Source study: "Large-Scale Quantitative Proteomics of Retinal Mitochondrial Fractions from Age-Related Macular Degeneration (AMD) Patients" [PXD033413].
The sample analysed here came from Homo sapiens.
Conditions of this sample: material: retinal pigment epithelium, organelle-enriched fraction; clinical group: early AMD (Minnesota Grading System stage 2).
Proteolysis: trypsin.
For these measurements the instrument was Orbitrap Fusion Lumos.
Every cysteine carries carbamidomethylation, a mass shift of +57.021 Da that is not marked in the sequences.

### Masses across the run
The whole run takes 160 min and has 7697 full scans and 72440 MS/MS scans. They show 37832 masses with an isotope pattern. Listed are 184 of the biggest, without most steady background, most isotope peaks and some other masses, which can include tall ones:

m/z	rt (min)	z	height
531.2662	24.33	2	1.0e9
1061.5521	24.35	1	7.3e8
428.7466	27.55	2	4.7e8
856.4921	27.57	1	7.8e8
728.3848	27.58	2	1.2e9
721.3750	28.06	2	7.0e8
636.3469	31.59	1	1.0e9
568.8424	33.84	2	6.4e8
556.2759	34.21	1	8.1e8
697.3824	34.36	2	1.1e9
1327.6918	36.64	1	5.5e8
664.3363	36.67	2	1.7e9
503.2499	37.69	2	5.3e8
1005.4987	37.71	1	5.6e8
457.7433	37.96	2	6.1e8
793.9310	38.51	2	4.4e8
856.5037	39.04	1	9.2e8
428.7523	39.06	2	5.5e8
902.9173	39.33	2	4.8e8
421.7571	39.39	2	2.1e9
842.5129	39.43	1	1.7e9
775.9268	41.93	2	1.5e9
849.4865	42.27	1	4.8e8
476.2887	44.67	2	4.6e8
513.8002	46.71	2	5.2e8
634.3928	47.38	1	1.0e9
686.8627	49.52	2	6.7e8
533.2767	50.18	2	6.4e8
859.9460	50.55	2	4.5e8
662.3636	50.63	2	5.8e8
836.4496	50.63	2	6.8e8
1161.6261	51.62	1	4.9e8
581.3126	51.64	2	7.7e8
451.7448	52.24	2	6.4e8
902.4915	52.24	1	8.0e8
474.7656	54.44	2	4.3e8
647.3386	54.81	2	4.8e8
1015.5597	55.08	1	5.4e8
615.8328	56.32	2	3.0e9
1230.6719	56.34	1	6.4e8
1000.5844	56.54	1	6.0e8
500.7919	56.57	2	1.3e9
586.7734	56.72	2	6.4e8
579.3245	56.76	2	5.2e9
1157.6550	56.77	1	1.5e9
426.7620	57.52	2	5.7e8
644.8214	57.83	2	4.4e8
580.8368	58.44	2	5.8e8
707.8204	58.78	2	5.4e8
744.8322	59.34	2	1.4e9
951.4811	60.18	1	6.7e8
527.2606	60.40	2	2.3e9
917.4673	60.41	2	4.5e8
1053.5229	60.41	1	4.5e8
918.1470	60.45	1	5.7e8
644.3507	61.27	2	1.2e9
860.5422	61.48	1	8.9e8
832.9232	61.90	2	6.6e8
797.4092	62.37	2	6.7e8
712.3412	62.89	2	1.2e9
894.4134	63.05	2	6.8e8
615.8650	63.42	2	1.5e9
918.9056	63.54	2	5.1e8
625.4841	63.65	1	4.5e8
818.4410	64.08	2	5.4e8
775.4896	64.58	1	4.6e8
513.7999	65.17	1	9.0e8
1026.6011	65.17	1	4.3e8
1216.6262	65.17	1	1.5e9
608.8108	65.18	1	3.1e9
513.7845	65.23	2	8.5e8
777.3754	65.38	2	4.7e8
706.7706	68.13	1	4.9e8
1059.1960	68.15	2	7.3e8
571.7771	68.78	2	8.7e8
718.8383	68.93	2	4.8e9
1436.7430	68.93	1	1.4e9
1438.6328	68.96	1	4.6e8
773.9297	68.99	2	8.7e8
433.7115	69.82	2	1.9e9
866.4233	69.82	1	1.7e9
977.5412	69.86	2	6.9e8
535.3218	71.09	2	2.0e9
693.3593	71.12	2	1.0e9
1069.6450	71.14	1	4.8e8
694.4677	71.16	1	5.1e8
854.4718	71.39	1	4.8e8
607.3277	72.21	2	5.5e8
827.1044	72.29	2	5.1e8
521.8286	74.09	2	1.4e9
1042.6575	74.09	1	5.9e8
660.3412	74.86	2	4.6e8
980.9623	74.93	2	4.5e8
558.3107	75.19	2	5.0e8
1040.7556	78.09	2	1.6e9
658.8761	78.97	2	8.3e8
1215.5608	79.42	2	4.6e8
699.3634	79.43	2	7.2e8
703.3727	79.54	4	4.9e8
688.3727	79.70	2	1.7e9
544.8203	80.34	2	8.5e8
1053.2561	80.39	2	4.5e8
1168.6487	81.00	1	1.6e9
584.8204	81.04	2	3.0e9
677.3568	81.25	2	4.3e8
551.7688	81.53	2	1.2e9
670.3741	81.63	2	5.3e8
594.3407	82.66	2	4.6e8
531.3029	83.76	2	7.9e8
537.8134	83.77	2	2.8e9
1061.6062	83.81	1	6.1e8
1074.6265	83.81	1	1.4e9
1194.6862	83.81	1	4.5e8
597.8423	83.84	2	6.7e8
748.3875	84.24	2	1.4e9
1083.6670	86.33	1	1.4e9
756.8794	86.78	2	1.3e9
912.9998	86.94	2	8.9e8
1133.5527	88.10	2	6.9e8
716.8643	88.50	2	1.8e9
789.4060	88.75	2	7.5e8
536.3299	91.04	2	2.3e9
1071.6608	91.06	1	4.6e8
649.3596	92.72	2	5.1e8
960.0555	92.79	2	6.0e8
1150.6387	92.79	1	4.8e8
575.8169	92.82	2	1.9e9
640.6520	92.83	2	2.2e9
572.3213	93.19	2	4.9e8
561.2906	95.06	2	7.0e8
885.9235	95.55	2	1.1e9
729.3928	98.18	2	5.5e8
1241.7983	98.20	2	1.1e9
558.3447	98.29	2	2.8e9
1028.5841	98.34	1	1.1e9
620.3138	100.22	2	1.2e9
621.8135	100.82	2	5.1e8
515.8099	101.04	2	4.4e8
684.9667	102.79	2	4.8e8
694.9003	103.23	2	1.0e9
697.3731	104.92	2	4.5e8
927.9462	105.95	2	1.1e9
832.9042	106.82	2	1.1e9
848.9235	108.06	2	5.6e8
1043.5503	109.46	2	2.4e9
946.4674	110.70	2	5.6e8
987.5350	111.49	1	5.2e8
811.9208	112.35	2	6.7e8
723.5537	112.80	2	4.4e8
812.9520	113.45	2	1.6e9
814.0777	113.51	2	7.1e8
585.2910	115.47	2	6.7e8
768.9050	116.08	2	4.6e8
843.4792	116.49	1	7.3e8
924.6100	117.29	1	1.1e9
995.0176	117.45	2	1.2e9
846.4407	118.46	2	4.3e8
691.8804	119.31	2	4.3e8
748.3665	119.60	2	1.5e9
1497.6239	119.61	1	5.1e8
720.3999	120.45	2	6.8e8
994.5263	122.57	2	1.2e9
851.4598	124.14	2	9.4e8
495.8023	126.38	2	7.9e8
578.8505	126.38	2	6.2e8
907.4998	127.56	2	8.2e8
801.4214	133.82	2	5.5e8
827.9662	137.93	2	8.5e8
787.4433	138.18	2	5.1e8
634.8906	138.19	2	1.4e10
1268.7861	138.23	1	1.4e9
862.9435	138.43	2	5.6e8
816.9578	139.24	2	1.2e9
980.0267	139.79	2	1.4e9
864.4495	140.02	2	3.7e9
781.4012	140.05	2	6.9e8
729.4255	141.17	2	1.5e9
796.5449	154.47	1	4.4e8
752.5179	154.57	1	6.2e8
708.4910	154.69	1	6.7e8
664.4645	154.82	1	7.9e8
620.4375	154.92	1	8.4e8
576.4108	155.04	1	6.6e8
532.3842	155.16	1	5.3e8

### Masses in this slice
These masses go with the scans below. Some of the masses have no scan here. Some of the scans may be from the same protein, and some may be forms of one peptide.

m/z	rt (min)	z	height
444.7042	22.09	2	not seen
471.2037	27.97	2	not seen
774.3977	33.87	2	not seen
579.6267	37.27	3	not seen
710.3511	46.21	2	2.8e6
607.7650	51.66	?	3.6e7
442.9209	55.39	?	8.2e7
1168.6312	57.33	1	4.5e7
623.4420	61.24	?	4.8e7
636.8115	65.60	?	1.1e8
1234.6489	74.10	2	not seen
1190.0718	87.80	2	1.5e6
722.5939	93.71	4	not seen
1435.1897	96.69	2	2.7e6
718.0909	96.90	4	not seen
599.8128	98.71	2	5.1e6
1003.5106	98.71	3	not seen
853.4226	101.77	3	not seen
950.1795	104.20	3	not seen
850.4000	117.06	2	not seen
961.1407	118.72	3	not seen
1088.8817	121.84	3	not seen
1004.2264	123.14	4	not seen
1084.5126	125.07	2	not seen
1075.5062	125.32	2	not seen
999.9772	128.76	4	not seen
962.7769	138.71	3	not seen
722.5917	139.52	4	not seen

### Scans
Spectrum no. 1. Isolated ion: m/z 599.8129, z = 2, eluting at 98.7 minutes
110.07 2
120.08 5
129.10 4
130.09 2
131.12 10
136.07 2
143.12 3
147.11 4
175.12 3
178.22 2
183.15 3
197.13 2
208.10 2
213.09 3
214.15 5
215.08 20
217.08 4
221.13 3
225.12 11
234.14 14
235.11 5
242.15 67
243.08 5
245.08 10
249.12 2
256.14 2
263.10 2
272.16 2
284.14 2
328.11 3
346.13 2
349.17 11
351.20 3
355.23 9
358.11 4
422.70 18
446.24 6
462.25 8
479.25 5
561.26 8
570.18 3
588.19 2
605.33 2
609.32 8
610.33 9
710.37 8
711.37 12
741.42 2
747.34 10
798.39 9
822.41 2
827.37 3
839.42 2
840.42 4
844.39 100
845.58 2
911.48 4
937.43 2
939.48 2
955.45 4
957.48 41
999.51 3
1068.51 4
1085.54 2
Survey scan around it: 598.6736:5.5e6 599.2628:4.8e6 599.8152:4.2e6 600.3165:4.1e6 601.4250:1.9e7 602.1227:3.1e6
Identified fragments: y1 175.12 | y4 446.24 | y5 561.26 | y6 747.34 | y7 844.39 | y7^2 422.70 | y8 957.48 | y8^2 479.25 | y9 1085.54 | b2 242.15 | b3 355.23 | y7-NH3 827.37 | y8-H2O 939.48 | y9-NH3 1068.51 | b2-NH3 225.12 | a2 214.15 | int(PW-CO) 256.14 | int(PW) 284.14
Matches:
  IQLPWDS(+27.99)VGR (85%)
  another sequence or form (15%)

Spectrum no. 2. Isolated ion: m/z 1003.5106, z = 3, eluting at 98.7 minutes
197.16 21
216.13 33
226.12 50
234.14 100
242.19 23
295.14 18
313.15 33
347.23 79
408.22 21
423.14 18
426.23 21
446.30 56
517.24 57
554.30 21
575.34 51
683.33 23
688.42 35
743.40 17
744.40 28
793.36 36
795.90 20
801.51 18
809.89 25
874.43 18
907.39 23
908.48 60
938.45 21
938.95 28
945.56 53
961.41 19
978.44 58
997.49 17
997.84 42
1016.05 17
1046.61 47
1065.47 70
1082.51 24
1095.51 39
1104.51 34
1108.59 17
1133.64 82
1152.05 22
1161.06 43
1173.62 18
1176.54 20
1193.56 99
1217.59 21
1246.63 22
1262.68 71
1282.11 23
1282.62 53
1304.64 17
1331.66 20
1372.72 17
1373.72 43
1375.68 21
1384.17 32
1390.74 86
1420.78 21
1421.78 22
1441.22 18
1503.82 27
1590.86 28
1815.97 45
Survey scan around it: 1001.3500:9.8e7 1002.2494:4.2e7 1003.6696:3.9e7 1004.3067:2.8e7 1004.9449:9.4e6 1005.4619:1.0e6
Identified fragments: y2 234.14 | y3 347.23 | y4 446.30 | y5 575.34 | y6 688.42 | y7 801.51 | y9 945.56 | y10 1046.61 | y11 1133.64 | y12 1262.68 | y13 1390.74 | y14 1503.82 | y15 1590.86 | y17 1815.97 | y17^2 908.48 | y19^2 1016.05 | y21^2 1108.59 | y23^2 1246.63 | y25^2 1384.17 | b2 242.19 | b4 517.24 | b6 793.36 | b7 907.39 | b8 978.44 | b9 1065.47 | b10 1193.56 | b14^2 809.89 | b16^2 938.45 | b20^2 1104.51 | b21^2 1161.06 | b22^2 1217.59 | b23^2 1282.11 | b24^2 1331.66 | y2-H2O 216.13 | y13-H2O 1372.72 | y13-NH3 1373.72 | y14-H2O^2 743.40 | b8-NH3 961.41 | b10-NH3 1176.54 | b20-H2O^2 1095.51 | b21-H2O^2 1152.05 | p-NH3^3 997.84 | int(PQ) 226.12 | int(PQS-H2O) 295.14 | int(PQS) 313.15 | int(CDF) 423.14 | int(PQSI) 426.23 | int(PQSIQE) 683.33 | b16^2 iso1 938.95 | b23^2 iso1 1282.62
Matches:
  KICDFENASKPQSIQESTGSIIEVLSK (99%)

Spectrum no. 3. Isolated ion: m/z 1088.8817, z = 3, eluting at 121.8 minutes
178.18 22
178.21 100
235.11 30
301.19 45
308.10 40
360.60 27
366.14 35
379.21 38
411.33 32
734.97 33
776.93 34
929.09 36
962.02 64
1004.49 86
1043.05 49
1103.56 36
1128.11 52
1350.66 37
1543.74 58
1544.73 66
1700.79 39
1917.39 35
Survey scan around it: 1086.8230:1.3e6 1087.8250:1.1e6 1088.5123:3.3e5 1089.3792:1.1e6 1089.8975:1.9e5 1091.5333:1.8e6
Identified fragments: y3 301.19 | y22^2 1043.05 | y24^2 1128.11 | y28^2 1350.66 | b2 235.11 | b3 366.14
Matches:
  YAMVVCGDIAVYPSGNARPTGGAGAVAMLIGPK via the M+1 peak (60%)
  another sequence or form (40%)

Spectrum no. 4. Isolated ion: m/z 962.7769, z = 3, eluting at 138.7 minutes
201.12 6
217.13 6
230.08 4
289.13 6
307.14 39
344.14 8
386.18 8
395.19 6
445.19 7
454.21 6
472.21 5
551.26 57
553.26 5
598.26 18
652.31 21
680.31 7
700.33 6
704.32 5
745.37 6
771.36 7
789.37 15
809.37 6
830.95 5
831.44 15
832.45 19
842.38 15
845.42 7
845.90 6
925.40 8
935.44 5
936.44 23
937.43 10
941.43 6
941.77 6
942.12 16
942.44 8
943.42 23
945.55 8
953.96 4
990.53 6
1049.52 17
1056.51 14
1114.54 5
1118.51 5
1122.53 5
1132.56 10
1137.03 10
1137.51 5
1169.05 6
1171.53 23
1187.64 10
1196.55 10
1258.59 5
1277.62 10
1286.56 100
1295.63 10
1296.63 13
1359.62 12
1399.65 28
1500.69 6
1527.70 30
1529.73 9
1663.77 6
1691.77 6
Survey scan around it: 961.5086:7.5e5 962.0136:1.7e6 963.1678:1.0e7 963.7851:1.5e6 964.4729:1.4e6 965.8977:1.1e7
Identified fragments: y2 307.14 | y3 454.21 | y4 551.26 | y5 652.31 | y6 789.37 | y6^2 395.19 | y7 936.44 | y8 1049.52 | y9 1196.55 | y10 1359.62 | y10^2 680.31 | b6 598.26 | b8 842.38 | b9 943.42 | b9^2 472.21 | b10 1056.51 | b11 1171.53 | b12 1286.56 | b13 1399.65 | b13^2 700.33 | b14 1527.70 | b15^2 845.90 | y2-H2O 289.13 | y6-H2O 771.36 | y6-H2O^2 386.18 | y9-CH4SO 1132.56 | b9-H2O 925.40 | int(LDD) 344.14 | int(TLDD) 445.19
Matches:
  (-17.03)-QAGSDRPFTLDDLQYM(+15.99)IFHTPFCK (99%)

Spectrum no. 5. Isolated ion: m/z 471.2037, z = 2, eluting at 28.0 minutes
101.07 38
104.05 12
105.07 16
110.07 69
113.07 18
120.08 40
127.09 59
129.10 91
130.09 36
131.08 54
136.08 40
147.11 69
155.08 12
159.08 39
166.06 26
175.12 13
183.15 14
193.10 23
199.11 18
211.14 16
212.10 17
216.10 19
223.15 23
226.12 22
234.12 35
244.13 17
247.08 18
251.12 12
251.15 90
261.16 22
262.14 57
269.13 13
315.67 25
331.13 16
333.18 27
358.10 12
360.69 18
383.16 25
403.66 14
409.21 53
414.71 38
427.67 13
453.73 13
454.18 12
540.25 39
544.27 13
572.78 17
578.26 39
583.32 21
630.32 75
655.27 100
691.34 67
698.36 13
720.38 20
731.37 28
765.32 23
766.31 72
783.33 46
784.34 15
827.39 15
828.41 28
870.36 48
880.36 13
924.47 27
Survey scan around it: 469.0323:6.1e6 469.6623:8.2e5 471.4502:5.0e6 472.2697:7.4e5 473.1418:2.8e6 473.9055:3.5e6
Identified fragments: y1 147.11 | y2 262.14 | y3 409.21 | y4 540.25 | y5 655.27 | y6 783.33 | y7 870.36 | b2 159.08 | y1-H2O 129.10 | y1-NH3 130.09 | y2-H2O 244.13 | y6-H2O 765.32 | y6-NH3 766.31 | y6-H2O^2 383.16 | b3-H2O 269.13 | a2 131.08 | int(SQD) 331.13 | imm Q 101.07 | imm M 104.05 | imm F 120.08
Matches:
  ASQDMFDK (99%)
Probably mixed in: GPNGYGFHLHGEK, charge 3, m/z 471.56; its peaks: b2 155.08 | y3 333.18 | y5 583.32 | y6 720.38 | y8 924.47

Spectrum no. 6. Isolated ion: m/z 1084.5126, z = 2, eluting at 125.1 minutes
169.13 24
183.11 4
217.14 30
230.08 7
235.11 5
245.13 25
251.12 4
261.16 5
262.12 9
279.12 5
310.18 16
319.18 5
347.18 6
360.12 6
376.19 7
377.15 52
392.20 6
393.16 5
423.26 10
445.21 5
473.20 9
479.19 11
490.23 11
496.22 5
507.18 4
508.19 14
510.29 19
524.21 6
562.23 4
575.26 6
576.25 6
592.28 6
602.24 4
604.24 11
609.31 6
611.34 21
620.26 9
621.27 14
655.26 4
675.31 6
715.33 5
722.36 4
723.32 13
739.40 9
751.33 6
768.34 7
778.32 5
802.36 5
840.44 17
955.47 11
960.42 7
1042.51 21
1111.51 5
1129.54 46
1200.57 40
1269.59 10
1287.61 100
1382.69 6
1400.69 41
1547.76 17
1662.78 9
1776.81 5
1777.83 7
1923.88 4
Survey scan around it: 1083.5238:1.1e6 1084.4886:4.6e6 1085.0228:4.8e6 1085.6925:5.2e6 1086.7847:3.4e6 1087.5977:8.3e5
Identified fragments: y2 310.18 | y3 423.26 | y4 510.29 | y5 611.34 | y6 739.40 | y7 840.44 | y8 955.47 | y9 1042.51 | y10 1129.54 | y11 1200.57 | y12 1287.61 | y13 1400.69 | y14 1547.76 | y15 1662.78 | y17 1923.88 | b2 245.13 | b3 392.20 | b5 621.27 | b6 768.34 | y11-NH3^2 592.28 | y12-H2O 1269.59 | y13-H2O 1382.69 | b5-NH3 604.24 | a2 217.14 | int(ND) 230.08 | int(FL) 261.16 | int(FN) 262.12 | int(MF) 279.12 | int(DFL) 376.19 | int(FND) 377.15 | int(MFN) 393.16 | int(NDFL) 490.23 | int(MFND) 508.19 | int(FNDF) 524.21
Matches:
  LMFNDFLSASSDTQTSLYK (99%)

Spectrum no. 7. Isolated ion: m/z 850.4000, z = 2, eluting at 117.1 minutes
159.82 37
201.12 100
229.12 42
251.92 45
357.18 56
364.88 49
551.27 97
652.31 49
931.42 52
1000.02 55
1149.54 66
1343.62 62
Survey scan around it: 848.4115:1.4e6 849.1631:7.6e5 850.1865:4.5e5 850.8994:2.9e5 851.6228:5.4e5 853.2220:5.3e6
Identified fragments: y4 551.27 | y5 652.31 | y10 1343.62 | b2 229.12 | b3 357.18 | b9 1149.54 | a2 201.12
Matches:
  DLQYMIFHTPFCK (85%)
  another sequence or form (15%)

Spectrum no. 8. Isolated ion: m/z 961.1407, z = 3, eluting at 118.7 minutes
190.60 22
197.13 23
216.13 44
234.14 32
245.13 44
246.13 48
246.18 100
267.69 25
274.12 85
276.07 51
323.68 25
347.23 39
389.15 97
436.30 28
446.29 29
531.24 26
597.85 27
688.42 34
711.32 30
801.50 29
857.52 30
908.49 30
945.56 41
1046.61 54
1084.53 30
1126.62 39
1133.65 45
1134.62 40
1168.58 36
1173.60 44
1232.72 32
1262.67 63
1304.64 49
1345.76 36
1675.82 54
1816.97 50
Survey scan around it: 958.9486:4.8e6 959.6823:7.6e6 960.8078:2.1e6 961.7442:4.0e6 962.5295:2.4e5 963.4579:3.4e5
Against scan 2, this peptide measures about 127.11 Da lighter. The peaks in common include scan 2's y4, y6, y7, y9, y10, y11, y12 and y17^2.
Identified fragments: y2 234.14 | y3 347.23 | y4 446.29 | y6 688.42 | y7 801.50 | y9 945.56 | y10 1046.61 | y11 1133.65 | y12 1262.67 | y17^2 908.49 | y22^2 1173.60 | y24^2 1304.64 | b2 274.12 | b3 389.15 | y2-H2O 216.13 | a2 246.13 | int(CD) 276.07
Matches:
  ICDFEN(+0.98)ASKPQSIQESTGSIIEVLSK (90%)
  ICDFENASKPQ(+0.98)SIQESTGSIIEVLSK (5%)

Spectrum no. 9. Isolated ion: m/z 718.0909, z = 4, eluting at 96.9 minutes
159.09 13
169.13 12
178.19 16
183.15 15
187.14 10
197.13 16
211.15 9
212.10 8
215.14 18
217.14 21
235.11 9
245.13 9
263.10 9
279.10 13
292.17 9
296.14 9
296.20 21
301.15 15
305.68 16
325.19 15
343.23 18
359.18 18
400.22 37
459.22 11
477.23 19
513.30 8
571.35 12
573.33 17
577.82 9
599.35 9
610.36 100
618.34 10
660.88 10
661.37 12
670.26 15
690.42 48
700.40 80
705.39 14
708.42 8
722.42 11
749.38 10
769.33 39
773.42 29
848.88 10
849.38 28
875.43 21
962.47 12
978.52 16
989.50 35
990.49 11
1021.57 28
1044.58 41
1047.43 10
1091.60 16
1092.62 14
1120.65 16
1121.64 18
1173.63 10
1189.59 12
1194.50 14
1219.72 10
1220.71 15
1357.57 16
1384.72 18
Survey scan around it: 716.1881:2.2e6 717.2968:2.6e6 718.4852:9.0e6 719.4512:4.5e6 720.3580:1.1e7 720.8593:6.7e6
Identified fragments: y3 301.15 | y4 400.22 | y5 513.30 | y6 610.36 | y6^2 305.68 | y7 773.42 | y9 989.50 | y13 1384.72 | b3 296.14 | b6 670.26 | b7 769.33 | b9 1047.43 | b10 1194.50 | b11 1357.57 | b14^2 848.88 | int(PNL) 325.19
Matches:
  GTHMENVYDFYKPNLASEYPIVD(-18.01)GK (85%)
  another sequence or form (15%)

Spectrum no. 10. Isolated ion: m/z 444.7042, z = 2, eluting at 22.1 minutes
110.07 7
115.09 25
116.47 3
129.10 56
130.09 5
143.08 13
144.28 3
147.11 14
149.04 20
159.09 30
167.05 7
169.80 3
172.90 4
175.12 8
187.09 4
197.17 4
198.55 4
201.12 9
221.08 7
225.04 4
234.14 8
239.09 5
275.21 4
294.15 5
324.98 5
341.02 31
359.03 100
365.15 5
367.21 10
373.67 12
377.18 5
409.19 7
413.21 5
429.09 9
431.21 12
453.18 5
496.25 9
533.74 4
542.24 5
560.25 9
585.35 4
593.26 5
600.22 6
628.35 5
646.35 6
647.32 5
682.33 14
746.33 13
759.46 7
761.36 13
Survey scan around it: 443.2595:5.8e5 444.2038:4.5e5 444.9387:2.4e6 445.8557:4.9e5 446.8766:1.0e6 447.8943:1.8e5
Identified fragments: y1 147.11 | y2 294.15 | y3 431.21 | y4 560.25 | y5 746.33 | y5^2 373.67 | y6^2 409.19 | b2 143.08 | y1-H2O 129.10 | y1-NH3 130.09 | y3-CH4SO 367.21 | y4-CH4SO 496.25 | y4-H2O 542.24 | y5-CH4SO 682.33 | y5-NH3^2 365.15 | a2 115.09 | int(WEH) 453.18 | int(WEHM(+15.99)) 600.22 | imm H 110.07 | imm W 159.09
Matches:
  AAWEHM(+15.99)K (99%)

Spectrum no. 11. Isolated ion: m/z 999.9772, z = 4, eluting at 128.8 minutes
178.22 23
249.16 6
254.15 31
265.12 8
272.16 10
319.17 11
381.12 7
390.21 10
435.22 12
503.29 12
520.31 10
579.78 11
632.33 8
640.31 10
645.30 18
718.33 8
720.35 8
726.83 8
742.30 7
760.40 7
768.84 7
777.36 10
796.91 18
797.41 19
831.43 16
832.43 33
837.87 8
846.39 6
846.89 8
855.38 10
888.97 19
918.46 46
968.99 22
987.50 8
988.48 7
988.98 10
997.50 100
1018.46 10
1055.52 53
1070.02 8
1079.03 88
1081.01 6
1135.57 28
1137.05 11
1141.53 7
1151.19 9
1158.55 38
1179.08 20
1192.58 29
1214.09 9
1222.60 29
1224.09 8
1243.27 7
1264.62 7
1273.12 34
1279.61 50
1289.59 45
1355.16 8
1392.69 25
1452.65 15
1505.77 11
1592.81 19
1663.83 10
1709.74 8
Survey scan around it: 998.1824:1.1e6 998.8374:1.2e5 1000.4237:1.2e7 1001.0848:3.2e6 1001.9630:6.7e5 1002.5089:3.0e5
Identified fragments: y3 319.17 | y4 390.21 | y5 503.29 | y6 632.33 | y7 760.40 | y8 831.43 | y9 918.46 | y10 1055.52 | y11 1192.58 | y12 1279.61 | y12^2 640.31 | y13 1392.69 | y14 1505.77 | y15 1592.81 | y15^2 796.91 | y16 1663.83 | y16^2 832.43 | y17^2 888.97 | y18^2 968.99 | y19^2 997.50 | y20^2 1079.03 | y21^2 1135.57 | y22^2 1179.08 | y23^2 1222.60 | y24^2 1273.12 | b3 272.16 | b4 435.22 | b9 987.50 | b11 1158.55 | b11^2 579.78 | b12 1289.59 | b12^2 645.30 | b13 1452.65 | b13^2 726.83 | b14^2 777.36 | y19-H2O^2 988.48 | y19-NH3^2 988.98 | y20-H2O^2 1070.02 | y23-NH3^2 1214.09 | y24-NH3^2 1264.62 | b3-H2O 254.15 | b11-NH3 1141.53 | b13-NH3^2 718.33 | b14-NH3^2 768.84 | b16-H2O 1709.74 | b16-H2O^2 855.38 | int(YT) 265.12 | int(YGC) 381.12 | y15^2 iso1 797.41
Matches:
  ASLYLSTHNGNMYTSSLYGCLASLLSHHSAQELAGSR (99%)

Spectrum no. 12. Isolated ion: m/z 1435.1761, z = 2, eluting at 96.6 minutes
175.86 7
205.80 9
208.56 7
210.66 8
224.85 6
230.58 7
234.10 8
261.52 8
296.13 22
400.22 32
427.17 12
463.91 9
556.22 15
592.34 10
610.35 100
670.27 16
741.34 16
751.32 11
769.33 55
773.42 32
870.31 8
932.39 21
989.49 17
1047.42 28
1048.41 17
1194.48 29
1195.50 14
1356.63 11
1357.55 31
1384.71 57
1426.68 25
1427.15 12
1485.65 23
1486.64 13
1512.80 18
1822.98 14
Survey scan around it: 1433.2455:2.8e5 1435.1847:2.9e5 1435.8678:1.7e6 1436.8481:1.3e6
The same neutral mass as scan 9, in a different charge state and at about the same time. The peaks in common include scan 9's b9, b10, b11, y4, y6, y7, y9 and y13.
Identified fragments: y4 400.22 | y6 610.35 | y7 773.42 | y9 989.49 | y13 1384.71 | y14 1512.80 | b3 296.13 | b4 427.17 | b5 556.22 | b6 670.27 | b7 769.33 | b8 932.39 | b9 1047.42 | b10 1194.48 | b11 1357.55 | b12 1485.65 | y6-H2O 592.34 | b7-H2O 751.32 | a7 741.34 | p-NH3^2 1426.68
Matches:
  GTHMENVYDFYKPNLASEYPIVD(-18.01)GK (85%)
  another sequence or form (15%)

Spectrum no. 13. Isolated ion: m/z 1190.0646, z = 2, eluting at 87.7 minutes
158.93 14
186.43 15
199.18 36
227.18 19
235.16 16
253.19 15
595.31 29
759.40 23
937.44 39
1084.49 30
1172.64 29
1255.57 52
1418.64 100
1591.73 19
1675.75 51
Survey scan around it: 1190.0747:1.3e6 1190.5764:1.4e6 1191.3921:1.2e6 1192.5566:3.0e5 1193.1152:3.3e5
Identified fragments: y9 937.44 | y10 1084.49 | y12 1255.57 | y13 1418.64 | y16 1675.75 | b2 227.18 | a2 199.18
Matches:
  IIMTSSASGIYGNFGQANYS(+27.99)AAK (35%)
  another sequence or form (65%)

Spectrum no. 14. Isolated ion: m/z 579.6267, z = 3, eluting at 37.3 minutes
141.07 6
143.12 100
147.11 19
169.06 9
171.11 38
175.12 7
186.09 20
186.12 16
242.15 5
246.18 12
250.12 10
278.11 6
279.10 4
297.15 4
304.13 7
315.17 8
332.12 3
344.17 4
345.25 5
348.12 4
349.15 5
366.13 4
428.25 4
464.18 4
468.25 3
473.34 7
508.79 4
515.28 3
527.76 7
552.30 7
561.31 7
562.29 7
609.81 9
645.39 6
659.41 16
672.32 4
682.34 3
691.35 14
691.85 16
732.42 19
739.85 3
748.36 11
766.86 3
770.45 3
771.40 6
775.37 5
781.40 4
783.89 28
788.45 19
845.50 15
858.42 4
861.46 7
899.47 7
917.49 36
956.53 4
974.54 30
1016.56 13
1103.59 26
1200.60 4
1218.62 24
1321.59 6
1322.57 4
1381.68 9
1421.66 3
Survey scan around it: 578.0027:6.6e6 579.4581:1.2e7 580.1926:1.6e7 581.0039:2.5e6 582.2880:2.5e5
Identified fragments: y1 147.11 | y2 246.18 | y3 345.25 | y4 473.34 | y6 659.41 | y7 788.45 | y8 917.49 | y9 1016.56 | y9^2 508.79 | y10 1103.59 | y10^2 552.30 | y11 1218.62 | y11^2 609.81 | y12 1381.68 | y12^2 691.35 | y13^2 748.36 | y14^2 783.89 | b2 171.11 | b3 242.15 | y7-H2O 770.45 | y8-H2O 899.47 | y11-H2O 1200.60 | y12-H2O^2 682.34 | y13-NH3^2 739.85 | y14-NH3^2 775.37 | a2 143.12 | int(AN) 186.09 | int(NY-CO) 250.12 | int(NY) 278.11 | int(YD) 279.10 | int(YDS-H2O) 348.12 | int(ANY) 349.15 | int(YDS) 366.13 | int(ANYD) 464.18 | y12^2 iso1 691.85
Matches:
  AVANYDSVEEGEKVVK (99%)
Probably mixed in: GKELSGLGSALK, charge 2, m/z 580.34; its peaks: b2 186.12 | b3 315.17 | b4 428.25 | b5 515.28 | y7 645.39 | y8 732.42 | y9 845.50 | y10 974.54

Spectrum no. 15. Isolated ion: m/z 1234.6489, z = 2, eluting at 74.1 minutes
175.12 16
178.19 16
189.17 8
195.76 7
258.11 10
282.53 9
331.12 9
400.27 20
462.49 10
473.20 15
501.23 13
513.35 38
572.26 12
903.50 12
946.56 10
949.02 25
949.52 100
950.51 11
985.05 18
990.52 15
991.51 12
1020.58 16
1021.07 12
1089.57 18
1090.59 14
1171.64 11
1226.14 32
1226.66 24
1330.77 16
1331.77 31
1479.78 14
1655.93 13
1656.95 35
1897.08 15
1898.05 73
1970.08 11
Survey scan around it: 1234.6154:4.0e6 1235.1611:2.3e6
Identified fragments: y1 175.12 | y3 400.27 | y4 513.35 | y8 903.50 | y9 990.52 | y10 1089.57 | y12 1330.77 | y15 1655.93 | y18^2 949.02 | b5 501.23 | b6 572.26 | p-NH3^2 1226.14 | int(DAA) 258.11 | int(SQD) 331.12
Matches:
  VSQDAAPGSPLDKLVSSTSDLPKR (90%)

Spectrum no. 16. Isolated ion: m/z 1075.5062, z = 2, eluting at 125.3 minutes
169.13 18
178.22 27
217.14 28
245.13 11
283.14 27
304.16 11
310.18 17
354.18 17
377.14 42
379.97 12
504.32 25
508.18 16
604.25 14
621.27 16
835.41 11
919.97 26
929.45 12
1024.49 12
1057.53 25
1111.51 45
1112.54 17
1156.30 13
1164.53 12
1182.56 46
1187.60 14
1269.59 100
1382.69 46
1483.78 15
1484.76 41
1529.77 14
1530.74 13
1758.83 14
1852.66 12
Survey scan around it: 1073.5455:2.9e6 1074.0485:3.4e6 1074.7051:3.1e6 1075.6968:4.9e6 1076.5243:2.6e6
Identified fragments: y2 310.18 | y9 1024.49 | y10 1111.51 | y11 1182.56 | y12 1269.59 | y13 1382.69 | y14 1529.77 | y16 1758.83 | b2 245.13 | b5 621.27 | y11-H2O 1164.53 | b5-NH3 604.25 | a2 217.14 | int(FND) 377.14 | int(MFND) 508.18
Matches:
  LMFNDFLSASSD(-18.01)TQTSLYK (40%)
  LMFNDFLSASSDT(-18.01)QTSLYK (15%)
  LMFNDFLSASSDTQT(-18.01)SLYK (15%)
  LMFNDFLSASS(-18.01)DTQTSLYK (10%)
  another sequence or form (20%)

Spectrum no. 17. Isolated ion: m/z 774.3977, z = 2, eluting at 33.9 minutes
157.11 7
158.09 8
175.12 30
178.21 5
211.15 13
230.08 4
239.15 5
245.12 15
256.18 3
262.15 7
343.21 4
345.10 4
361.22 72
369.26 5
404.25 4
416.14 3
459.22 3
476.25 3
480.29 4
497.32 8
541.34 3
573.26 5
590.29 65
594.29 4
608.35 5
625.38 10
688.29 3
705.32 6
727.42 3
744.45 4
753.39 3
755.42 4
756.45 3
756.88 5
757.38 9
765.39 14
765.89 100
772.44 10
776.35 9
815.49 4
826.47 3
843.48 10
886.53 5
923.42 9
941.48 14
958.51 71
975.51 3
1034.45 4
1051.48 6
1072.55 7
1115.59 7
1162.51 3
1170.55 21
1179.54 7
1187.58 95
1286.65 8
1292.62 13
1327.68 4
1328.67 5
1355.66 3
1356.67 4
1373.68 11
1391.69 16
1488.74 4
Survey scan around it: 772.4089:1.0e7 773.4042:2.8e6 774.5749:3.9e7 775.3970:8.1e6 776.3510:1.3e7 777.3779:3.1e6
Identified fragments: y1 175.12 | y2 262.15 | y3 361.22 | y4 476.25 | y5 590.29 | y6 705.32 | y7 776.35 | y8 923.42 | y9 1051.48 | y10 1179.54 | y11 1292.62 | y12 1391.69 | b2 256.18 | b3 369.26 | b4 497.32 | b5 625.38 | b6 772.44 | b7 843.48 | b8 958.51 | b9 1072.55 | b10 1187.58 | b10^2 594.29 | b11 1286.65 | b12 1373.68 | y1-H2O 157.11 | y1-NH3 158.09 | y2-NH3 245.12 | y3-H2O 343.21 | y4-NH3 459.22 | y5-NH3 573.26 | y6-NH3 688.29 | y9-NH3 1034.45 | y10-NH3 1162.51 | b2-NH3 239.15 | b4-NH3 480.29 | b5-NH3 608.35 | b6-NH3 755.42 | b8-NH3 941.48 | b10-NH3 1170.55 | b12-H2O 1355.66 | a6 744.45 | a7 815.49 | p-H2O^2 765.39 | p-NH3^2 765.89 | int(DN) 230.08 | int(DND) 345.10 | int(ADND) 416.14
Matches:
  RVLQQFADNDVSR (99%)

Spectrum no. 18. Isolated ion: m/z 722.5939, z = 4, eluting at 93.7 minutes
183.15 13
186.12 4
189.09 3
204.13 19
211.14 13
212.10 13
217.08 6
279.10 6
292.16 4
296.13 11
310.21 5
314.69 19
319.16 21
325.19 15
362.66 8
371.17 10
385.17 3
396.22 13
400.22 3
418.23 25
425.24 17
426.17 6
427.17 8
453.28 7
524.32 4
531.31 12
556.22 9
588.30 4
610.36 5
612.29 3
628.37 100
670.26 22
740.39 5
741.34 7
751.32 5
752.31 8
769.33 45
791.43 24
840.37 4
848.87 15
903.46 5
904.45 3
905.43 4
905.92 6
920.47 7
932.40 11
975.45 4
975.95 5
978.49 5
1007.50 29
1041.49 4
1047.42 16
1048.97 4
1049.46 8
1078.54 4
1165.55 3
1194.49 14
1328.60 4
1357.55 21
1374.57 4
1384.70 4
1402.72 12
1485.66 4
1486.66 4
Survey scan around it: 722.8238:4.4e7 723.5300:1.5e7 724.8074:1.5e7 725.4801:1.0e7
Against scan 12, the neutral mass is about 18.01 Da heavier. Shared peaks include that scan's b5, b6, b7, b8, b9, b10, b11 and b12. Shifted by that mass: scan 12's y4 to 418.23, y6 to 628.37, y7 to 791.43, y9 to 1007.50, y13 to 1402.72.
Identified fragments: y2 204.13 | y3 319.16 | y4 418.23 | y5 531.31 | y6 628.37 | y6^2 314.69 | y7 791.43 | y7^2 396.22 | y8 920.47 | y9 1007.50 | y10 1078.54 | y13 1402.72 | y17^2 978.49 | b3 296.13 | b4 427.17 | b5 556.22 | b6 670.26 | b7 769.33 | b7^2 385.17 | b8 932.40 | b9 1047.42 | b10 1194.49 | b11 1357.55 | b12 1485.66 | b14^2 848.87 | b18^2 1048.97 | y2-H2O 186.12 | y4-H2O 400.22 | y6-H2O 610.36 | y13-H2O 1384.70 | b7-H2O 751.32 | b7-NH3 752.31 | b14-NH3^2 840.37 | b17-H2O^2 975.45 | b17-NH3^2 975.95 | int(PI-CO) 183.15 | int(SE-CO) 189.09 | int(PI) 211.14 | int(PN) 212.10 | int(SE) 217.08 | int(YD) 279.10 | int(YK) 292.16 | int(PIV) 310.21 | int(PNL) 325.19 | int(PIVD) 425.24 | int(YDF) 426.17 | int(KPNL) 453.28 | b12 iso1 1486.66
Matches:
  GTHMENVYDFYKPNLASEYPIVDGK (99%)

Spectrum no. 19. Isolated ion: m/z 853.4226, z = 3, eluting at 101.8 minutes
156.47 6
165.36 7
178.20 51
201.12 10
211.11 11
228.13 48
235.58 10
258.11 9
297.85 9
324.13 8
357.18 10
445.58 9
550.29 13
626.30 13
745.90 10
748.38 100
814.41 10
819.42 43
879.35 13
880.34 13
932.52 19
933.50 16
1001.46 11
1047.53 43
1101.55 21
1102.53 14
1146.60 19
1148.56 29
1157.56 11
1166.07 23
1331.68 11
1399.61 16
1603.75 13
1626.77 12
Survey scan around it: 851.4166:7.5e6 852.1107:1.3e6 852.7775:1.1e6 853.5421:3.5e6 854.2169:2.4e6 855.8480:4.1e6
Identified fragments: y6 550.29 | y8 748.38 | y9 819.42 | y10 932.52 | y11 1047.53 | y12 1146.60 | y22^2 1101.55 | y23^2 1166.07 | b2 228.13 | b3 357.18 | b15 1626.77 | y2-NH3 201.12 | y23-NH3^2 1157.56 | b2-NH3 211.11 | int(QE) 258.11
Matches:
  VQETGDIVISNAYVDLAPTSGTSAK plus a sodium ion in place of a proton (+21.982 Da), site not determined (40%)
  another sequence or form (60%)

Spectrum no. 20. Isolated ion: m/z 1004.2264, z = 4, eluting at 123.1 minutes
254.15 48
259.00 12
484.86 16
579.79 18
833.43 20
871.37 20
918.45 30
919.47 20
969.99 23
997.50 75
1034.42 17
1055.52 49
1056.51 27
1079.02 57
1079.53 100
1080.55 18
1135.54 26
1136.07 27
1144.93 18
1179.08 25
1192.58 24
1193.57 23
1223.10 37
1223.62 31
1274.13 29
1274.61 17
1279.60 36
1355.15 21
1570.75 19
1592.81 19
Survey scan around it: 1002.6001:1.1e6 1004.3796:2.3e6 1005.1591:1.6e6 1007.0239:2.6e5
Identified fragments: y9 918.45 | y10 1055.52 | y11 1192.58 | y12 1279.60 | y15 1592.81 | y19^2 997.50 | y20^2 1079.02 | y22^2 1179.08 | y29^2 1570.75 | y33^3 1193.57 | b11^2 579.79 | b3-H2O 254.15 | y20^2 iso1 1079.53
Matches:
  ASLYLSTHNGNM(+15.99)YTSSLYGCLASLLSHHSAQELAGSR via the M+1 peak (85%)
  another sequence or form (15%)

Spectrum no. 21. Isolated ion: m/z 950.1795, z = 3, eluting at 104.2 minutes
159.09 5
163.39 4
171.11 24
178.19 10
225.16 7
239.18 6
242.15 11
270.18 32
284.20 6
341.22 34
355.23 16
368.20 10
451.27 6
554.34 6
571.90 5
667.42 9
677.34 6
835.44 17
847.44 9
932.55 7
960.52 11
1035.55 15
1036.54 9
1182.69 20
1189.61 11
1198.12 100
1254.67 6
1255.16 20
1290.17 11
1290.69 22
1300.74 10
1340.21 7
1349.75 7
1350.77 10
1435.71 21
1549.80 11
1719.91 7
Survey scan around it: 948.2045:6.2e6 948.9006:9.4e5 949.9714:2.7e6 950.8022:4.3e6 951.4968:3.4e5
Identified fragments: y3 451.27 | y7 835.44 | y9 1035.55 | y13 1435.71 | y22^2 1198.12 | y23^2 1254.67 | y24^2 1290.17 | b2 171.11 | b3 270.18 | b4 341.22 | b13 1300.74 | y22-NH3^2 1189.61 | int(AVA) 242.15 | int(VAI) 284.20 | int(AVAI) 355.23 | int(PNR) 368.20 | int(PNRPPD) 677.34
Matches:
  VAVAIPNRPPDAVLTD(-18.01)TTSLNQAALYR (20%)
  VAVAIPNRPPDAVLT(-18.01)DTTSLNQAALYR (5%)
  VAVAIPNRPPDAVLTDT(-18.01)TSLNQAALYR (5%)
  VAVAIPNRPPDAVLTDTT(-18.01)SLNQAALYR (5%)
  another sequence or form (65%)

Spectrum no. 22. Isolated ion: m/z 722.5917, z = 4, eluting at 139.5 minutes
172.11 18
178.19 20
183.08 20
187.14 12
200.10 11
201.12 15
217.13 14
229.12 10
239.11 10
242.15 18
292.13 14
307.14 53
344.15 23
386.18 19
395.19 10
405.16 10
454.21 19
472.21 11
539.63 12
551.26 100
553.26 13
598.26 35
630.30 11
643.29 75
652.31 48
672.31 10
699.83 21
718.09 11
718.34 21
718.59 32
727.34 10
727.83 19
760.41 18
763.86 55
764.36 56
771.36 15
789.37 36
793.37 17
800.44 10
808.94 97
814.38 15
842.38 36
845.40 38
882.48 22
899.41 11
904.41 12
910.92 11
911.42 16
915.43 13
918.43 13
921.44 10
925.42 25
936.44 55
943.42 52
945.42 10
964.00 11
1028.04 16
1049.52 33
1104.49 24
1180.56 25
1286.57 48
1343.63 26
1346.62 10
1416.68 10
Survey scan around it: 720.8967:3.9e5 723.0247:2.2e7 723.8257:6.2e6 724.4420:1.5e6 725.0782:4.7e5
Against scan 7, the neutral mass is about 1187.55 Da heavier. The peaks in common include scan 7's y4, y5 and y10. Shifted by that mass: scan 7's b2 to 1416.68 (b13 here).
Identified fragments: y2 307.14 | y4 551.26 | y5 652.31 | y6 789.37 | y6^2 395.19 | y7 936.44 | y8 1049.52 | y9 1180.56 | y10 1343.63 | y10^2 672.31 | b2 200.10 | b13 1416.68 | y6-H2O 771.36 | y6-H2O^2 386.18 | y7-H2O 918.43 | y11-H2O^2 727.34 | y11-NH3^2 727.83 | b2-NH3 183.08 | b3-H2O 239.11 | b6-NH3 598.26 | b8-NH3 842.38 | b9-NH3 943.42 | b12-NH3 1286.57 | b12-H2O^2 643.29 | b13-H2O^2 699.83 | b14-H2O^2 763.86 | b15-H2O^2 845.40 | b16-H2O^2 910.92 | a2 172.11 | p-H2O^4 718.09 | p-NH3^4 718.34 | int(LD-CO) 201.12 | int(LD) 229.12 | int(LQ) 242.15 | int(QY) 292.13 | int(LDD) 344.15 | int(PFC) 405.16 | p-NH3^4 iso1 718.59 | b14-H2O^2 iso1 764.36 | b16-H2O^2 iso1 911.42
Matches:
  QAGSDRPFTLDDLQYMIFHTPFCK (90%)

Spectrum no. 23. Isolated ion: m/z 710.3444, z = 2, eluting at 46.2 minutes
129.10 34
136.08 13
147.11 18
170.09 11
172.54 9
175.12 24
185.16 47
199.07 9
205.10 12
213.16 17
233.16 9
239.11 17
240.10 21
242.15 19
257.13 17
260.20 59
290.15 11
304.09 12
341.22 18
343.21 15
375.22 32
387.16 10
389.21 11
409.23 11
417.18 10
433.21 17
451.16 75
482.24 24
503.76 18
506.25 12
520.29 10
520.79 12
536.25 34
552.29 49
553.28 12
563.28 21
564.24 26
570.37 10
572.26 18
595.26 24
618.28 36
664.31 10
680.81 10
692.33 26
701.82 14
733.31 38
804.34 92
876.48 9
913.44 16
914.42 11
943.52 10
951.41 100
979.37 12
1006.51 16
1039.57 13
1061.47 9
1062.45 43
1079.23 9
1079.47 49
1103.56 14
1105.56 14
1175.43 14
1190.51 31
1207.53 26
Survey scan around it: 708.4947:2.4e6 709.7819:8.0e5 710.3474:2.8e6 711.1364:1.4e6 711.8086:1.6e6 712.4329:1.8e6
Identified fragments: y1 175.12 | y2 290.15 | y3 389.21 | y5 618.28 | y6 733.31 | y7 804.34 | y8 951.41 | y9 1079.47 | y10 1207.53 | b2 213.16 | b3 341.22 | y9-H2O 1061.47 | y9-NH3 1062.45 | y10-NH3 1190.51 | y10-H2O^2 595.26 | a2 185.16
Matches:
  VLQQFADNDVS(+27.99)R (90%)

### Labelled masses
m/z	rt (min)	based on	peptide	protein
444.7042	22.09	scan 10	AAWEHM(+15.99)K	HSD17B4
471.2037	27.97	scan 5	ASQDMFDK	HMGCS2
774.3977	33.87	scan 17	RVLQQFADNDVSR	HSD17B4
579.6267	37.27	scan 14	AVANYDSVEEGEKVVK	HSD17B4
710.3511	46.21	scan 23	VLQQFADNDVS(+27.99)R	HSD17B4
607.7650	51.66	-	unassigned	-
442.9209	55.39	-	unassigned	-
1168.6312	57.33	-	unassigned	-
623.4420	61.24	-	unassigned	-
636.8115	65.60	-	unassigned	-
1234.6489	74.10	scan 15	VSQDAAPGSPLDKLVSSTSDLPKR	HMGCS2
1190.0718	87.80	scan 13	IIMTSSASGIYGNFGQANYS(+27.99)AAK (only a guess)	HSD17B4, if the peptide is right
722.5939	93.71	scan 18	GTHMENVYDFYKPNLASEYPIVDGK	HMGCS2
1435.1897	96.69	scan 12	GTHMENVYDFYKPNLASEYPIVD(-18.01)GK	HMGCS2
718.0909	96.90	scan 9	GTHMENVYDFYKPNLASEYPIVD(-18.01)GK	HMGCS2
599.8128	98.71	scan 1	IQLPWDS(+27.99)VGR	HMGCS2
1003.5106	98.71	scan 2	KICDFENASKPQSIQESTGSIIEVLSK	HSD17B4
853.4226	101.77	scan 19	VQETGDIVISNAYVDLAPTSGTSAK plus a sodium ion in place of a proton (+21.982 Da), site not determined (only a guess)	HSD17B4, if the peptide is right
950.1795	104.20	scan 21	VAVAIPNRPPDAVLTD(-18.01)TTSLNQAALYR (only a guess)	HSD17B4, if the peptide is right
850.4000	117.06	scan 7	DLQYMIFHTPFCK	HMGCS2
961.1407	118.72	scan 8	ICDFEN(+0.98)ASKPQSIQESTGSIIEVLSK (site uncertain)	HSD17B4
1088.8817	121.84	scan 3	YAMVVCGDIAVYPSGNARPTGGAGAVAMLIGPK via the M+1 peak (uncertain)	HMGCS2, if the peptide is right
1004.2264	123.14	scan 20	ASLYLSTHNGNM(+15.99)YTSSLYGCLASLLSHHSAQELAGSR via the M+1 peak	HMGCS2
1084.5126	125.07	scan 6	LMFNDFLSASSDTQTSLYK	HMGCS2
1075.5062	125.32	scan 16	LMFNDFLSASSD(-18.01)TQTSLYK (only a guess)	HMGCS2, if the peptide is right
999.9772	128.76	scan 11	ASLYLSTHNGNMYTSSLYGCLASLLSHHSAQELAGSR	HMGCS2
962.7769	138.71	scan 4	(-17.03)-QAGSDRPFTLDDLQYM(+15.99)IFHTPFCK	HMGCS2
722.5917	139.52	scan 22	QAGSDRPFTLDDLQYMIFHTPFCK	HMGCS2

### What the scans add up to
- Scans 1, 4, 5, 6, 7, 9, 11, 12, 15, 18, 20 and 22: 8 peptides of Hydroxymethylglutaryl-CoA synthase, mitochondrial (HMGCS2, P54868). These scans cover residues 117-126, 232-256, 283-306, 315-333, 359-366, 370-406 and 425-448 of its 508 residues. Scans 3 and 16 may belong here too.
- Scans 2, 8, 10, 14, 17 and 23: 6 peptides of Peroxisomal multifunctional enzyme type 2 (HSD17B4, P51659). These scans cover residues 69-84, 133-139, 275-301 and 543-555 of its 736 residues. Scans 13, 19 and 21 may belong here too.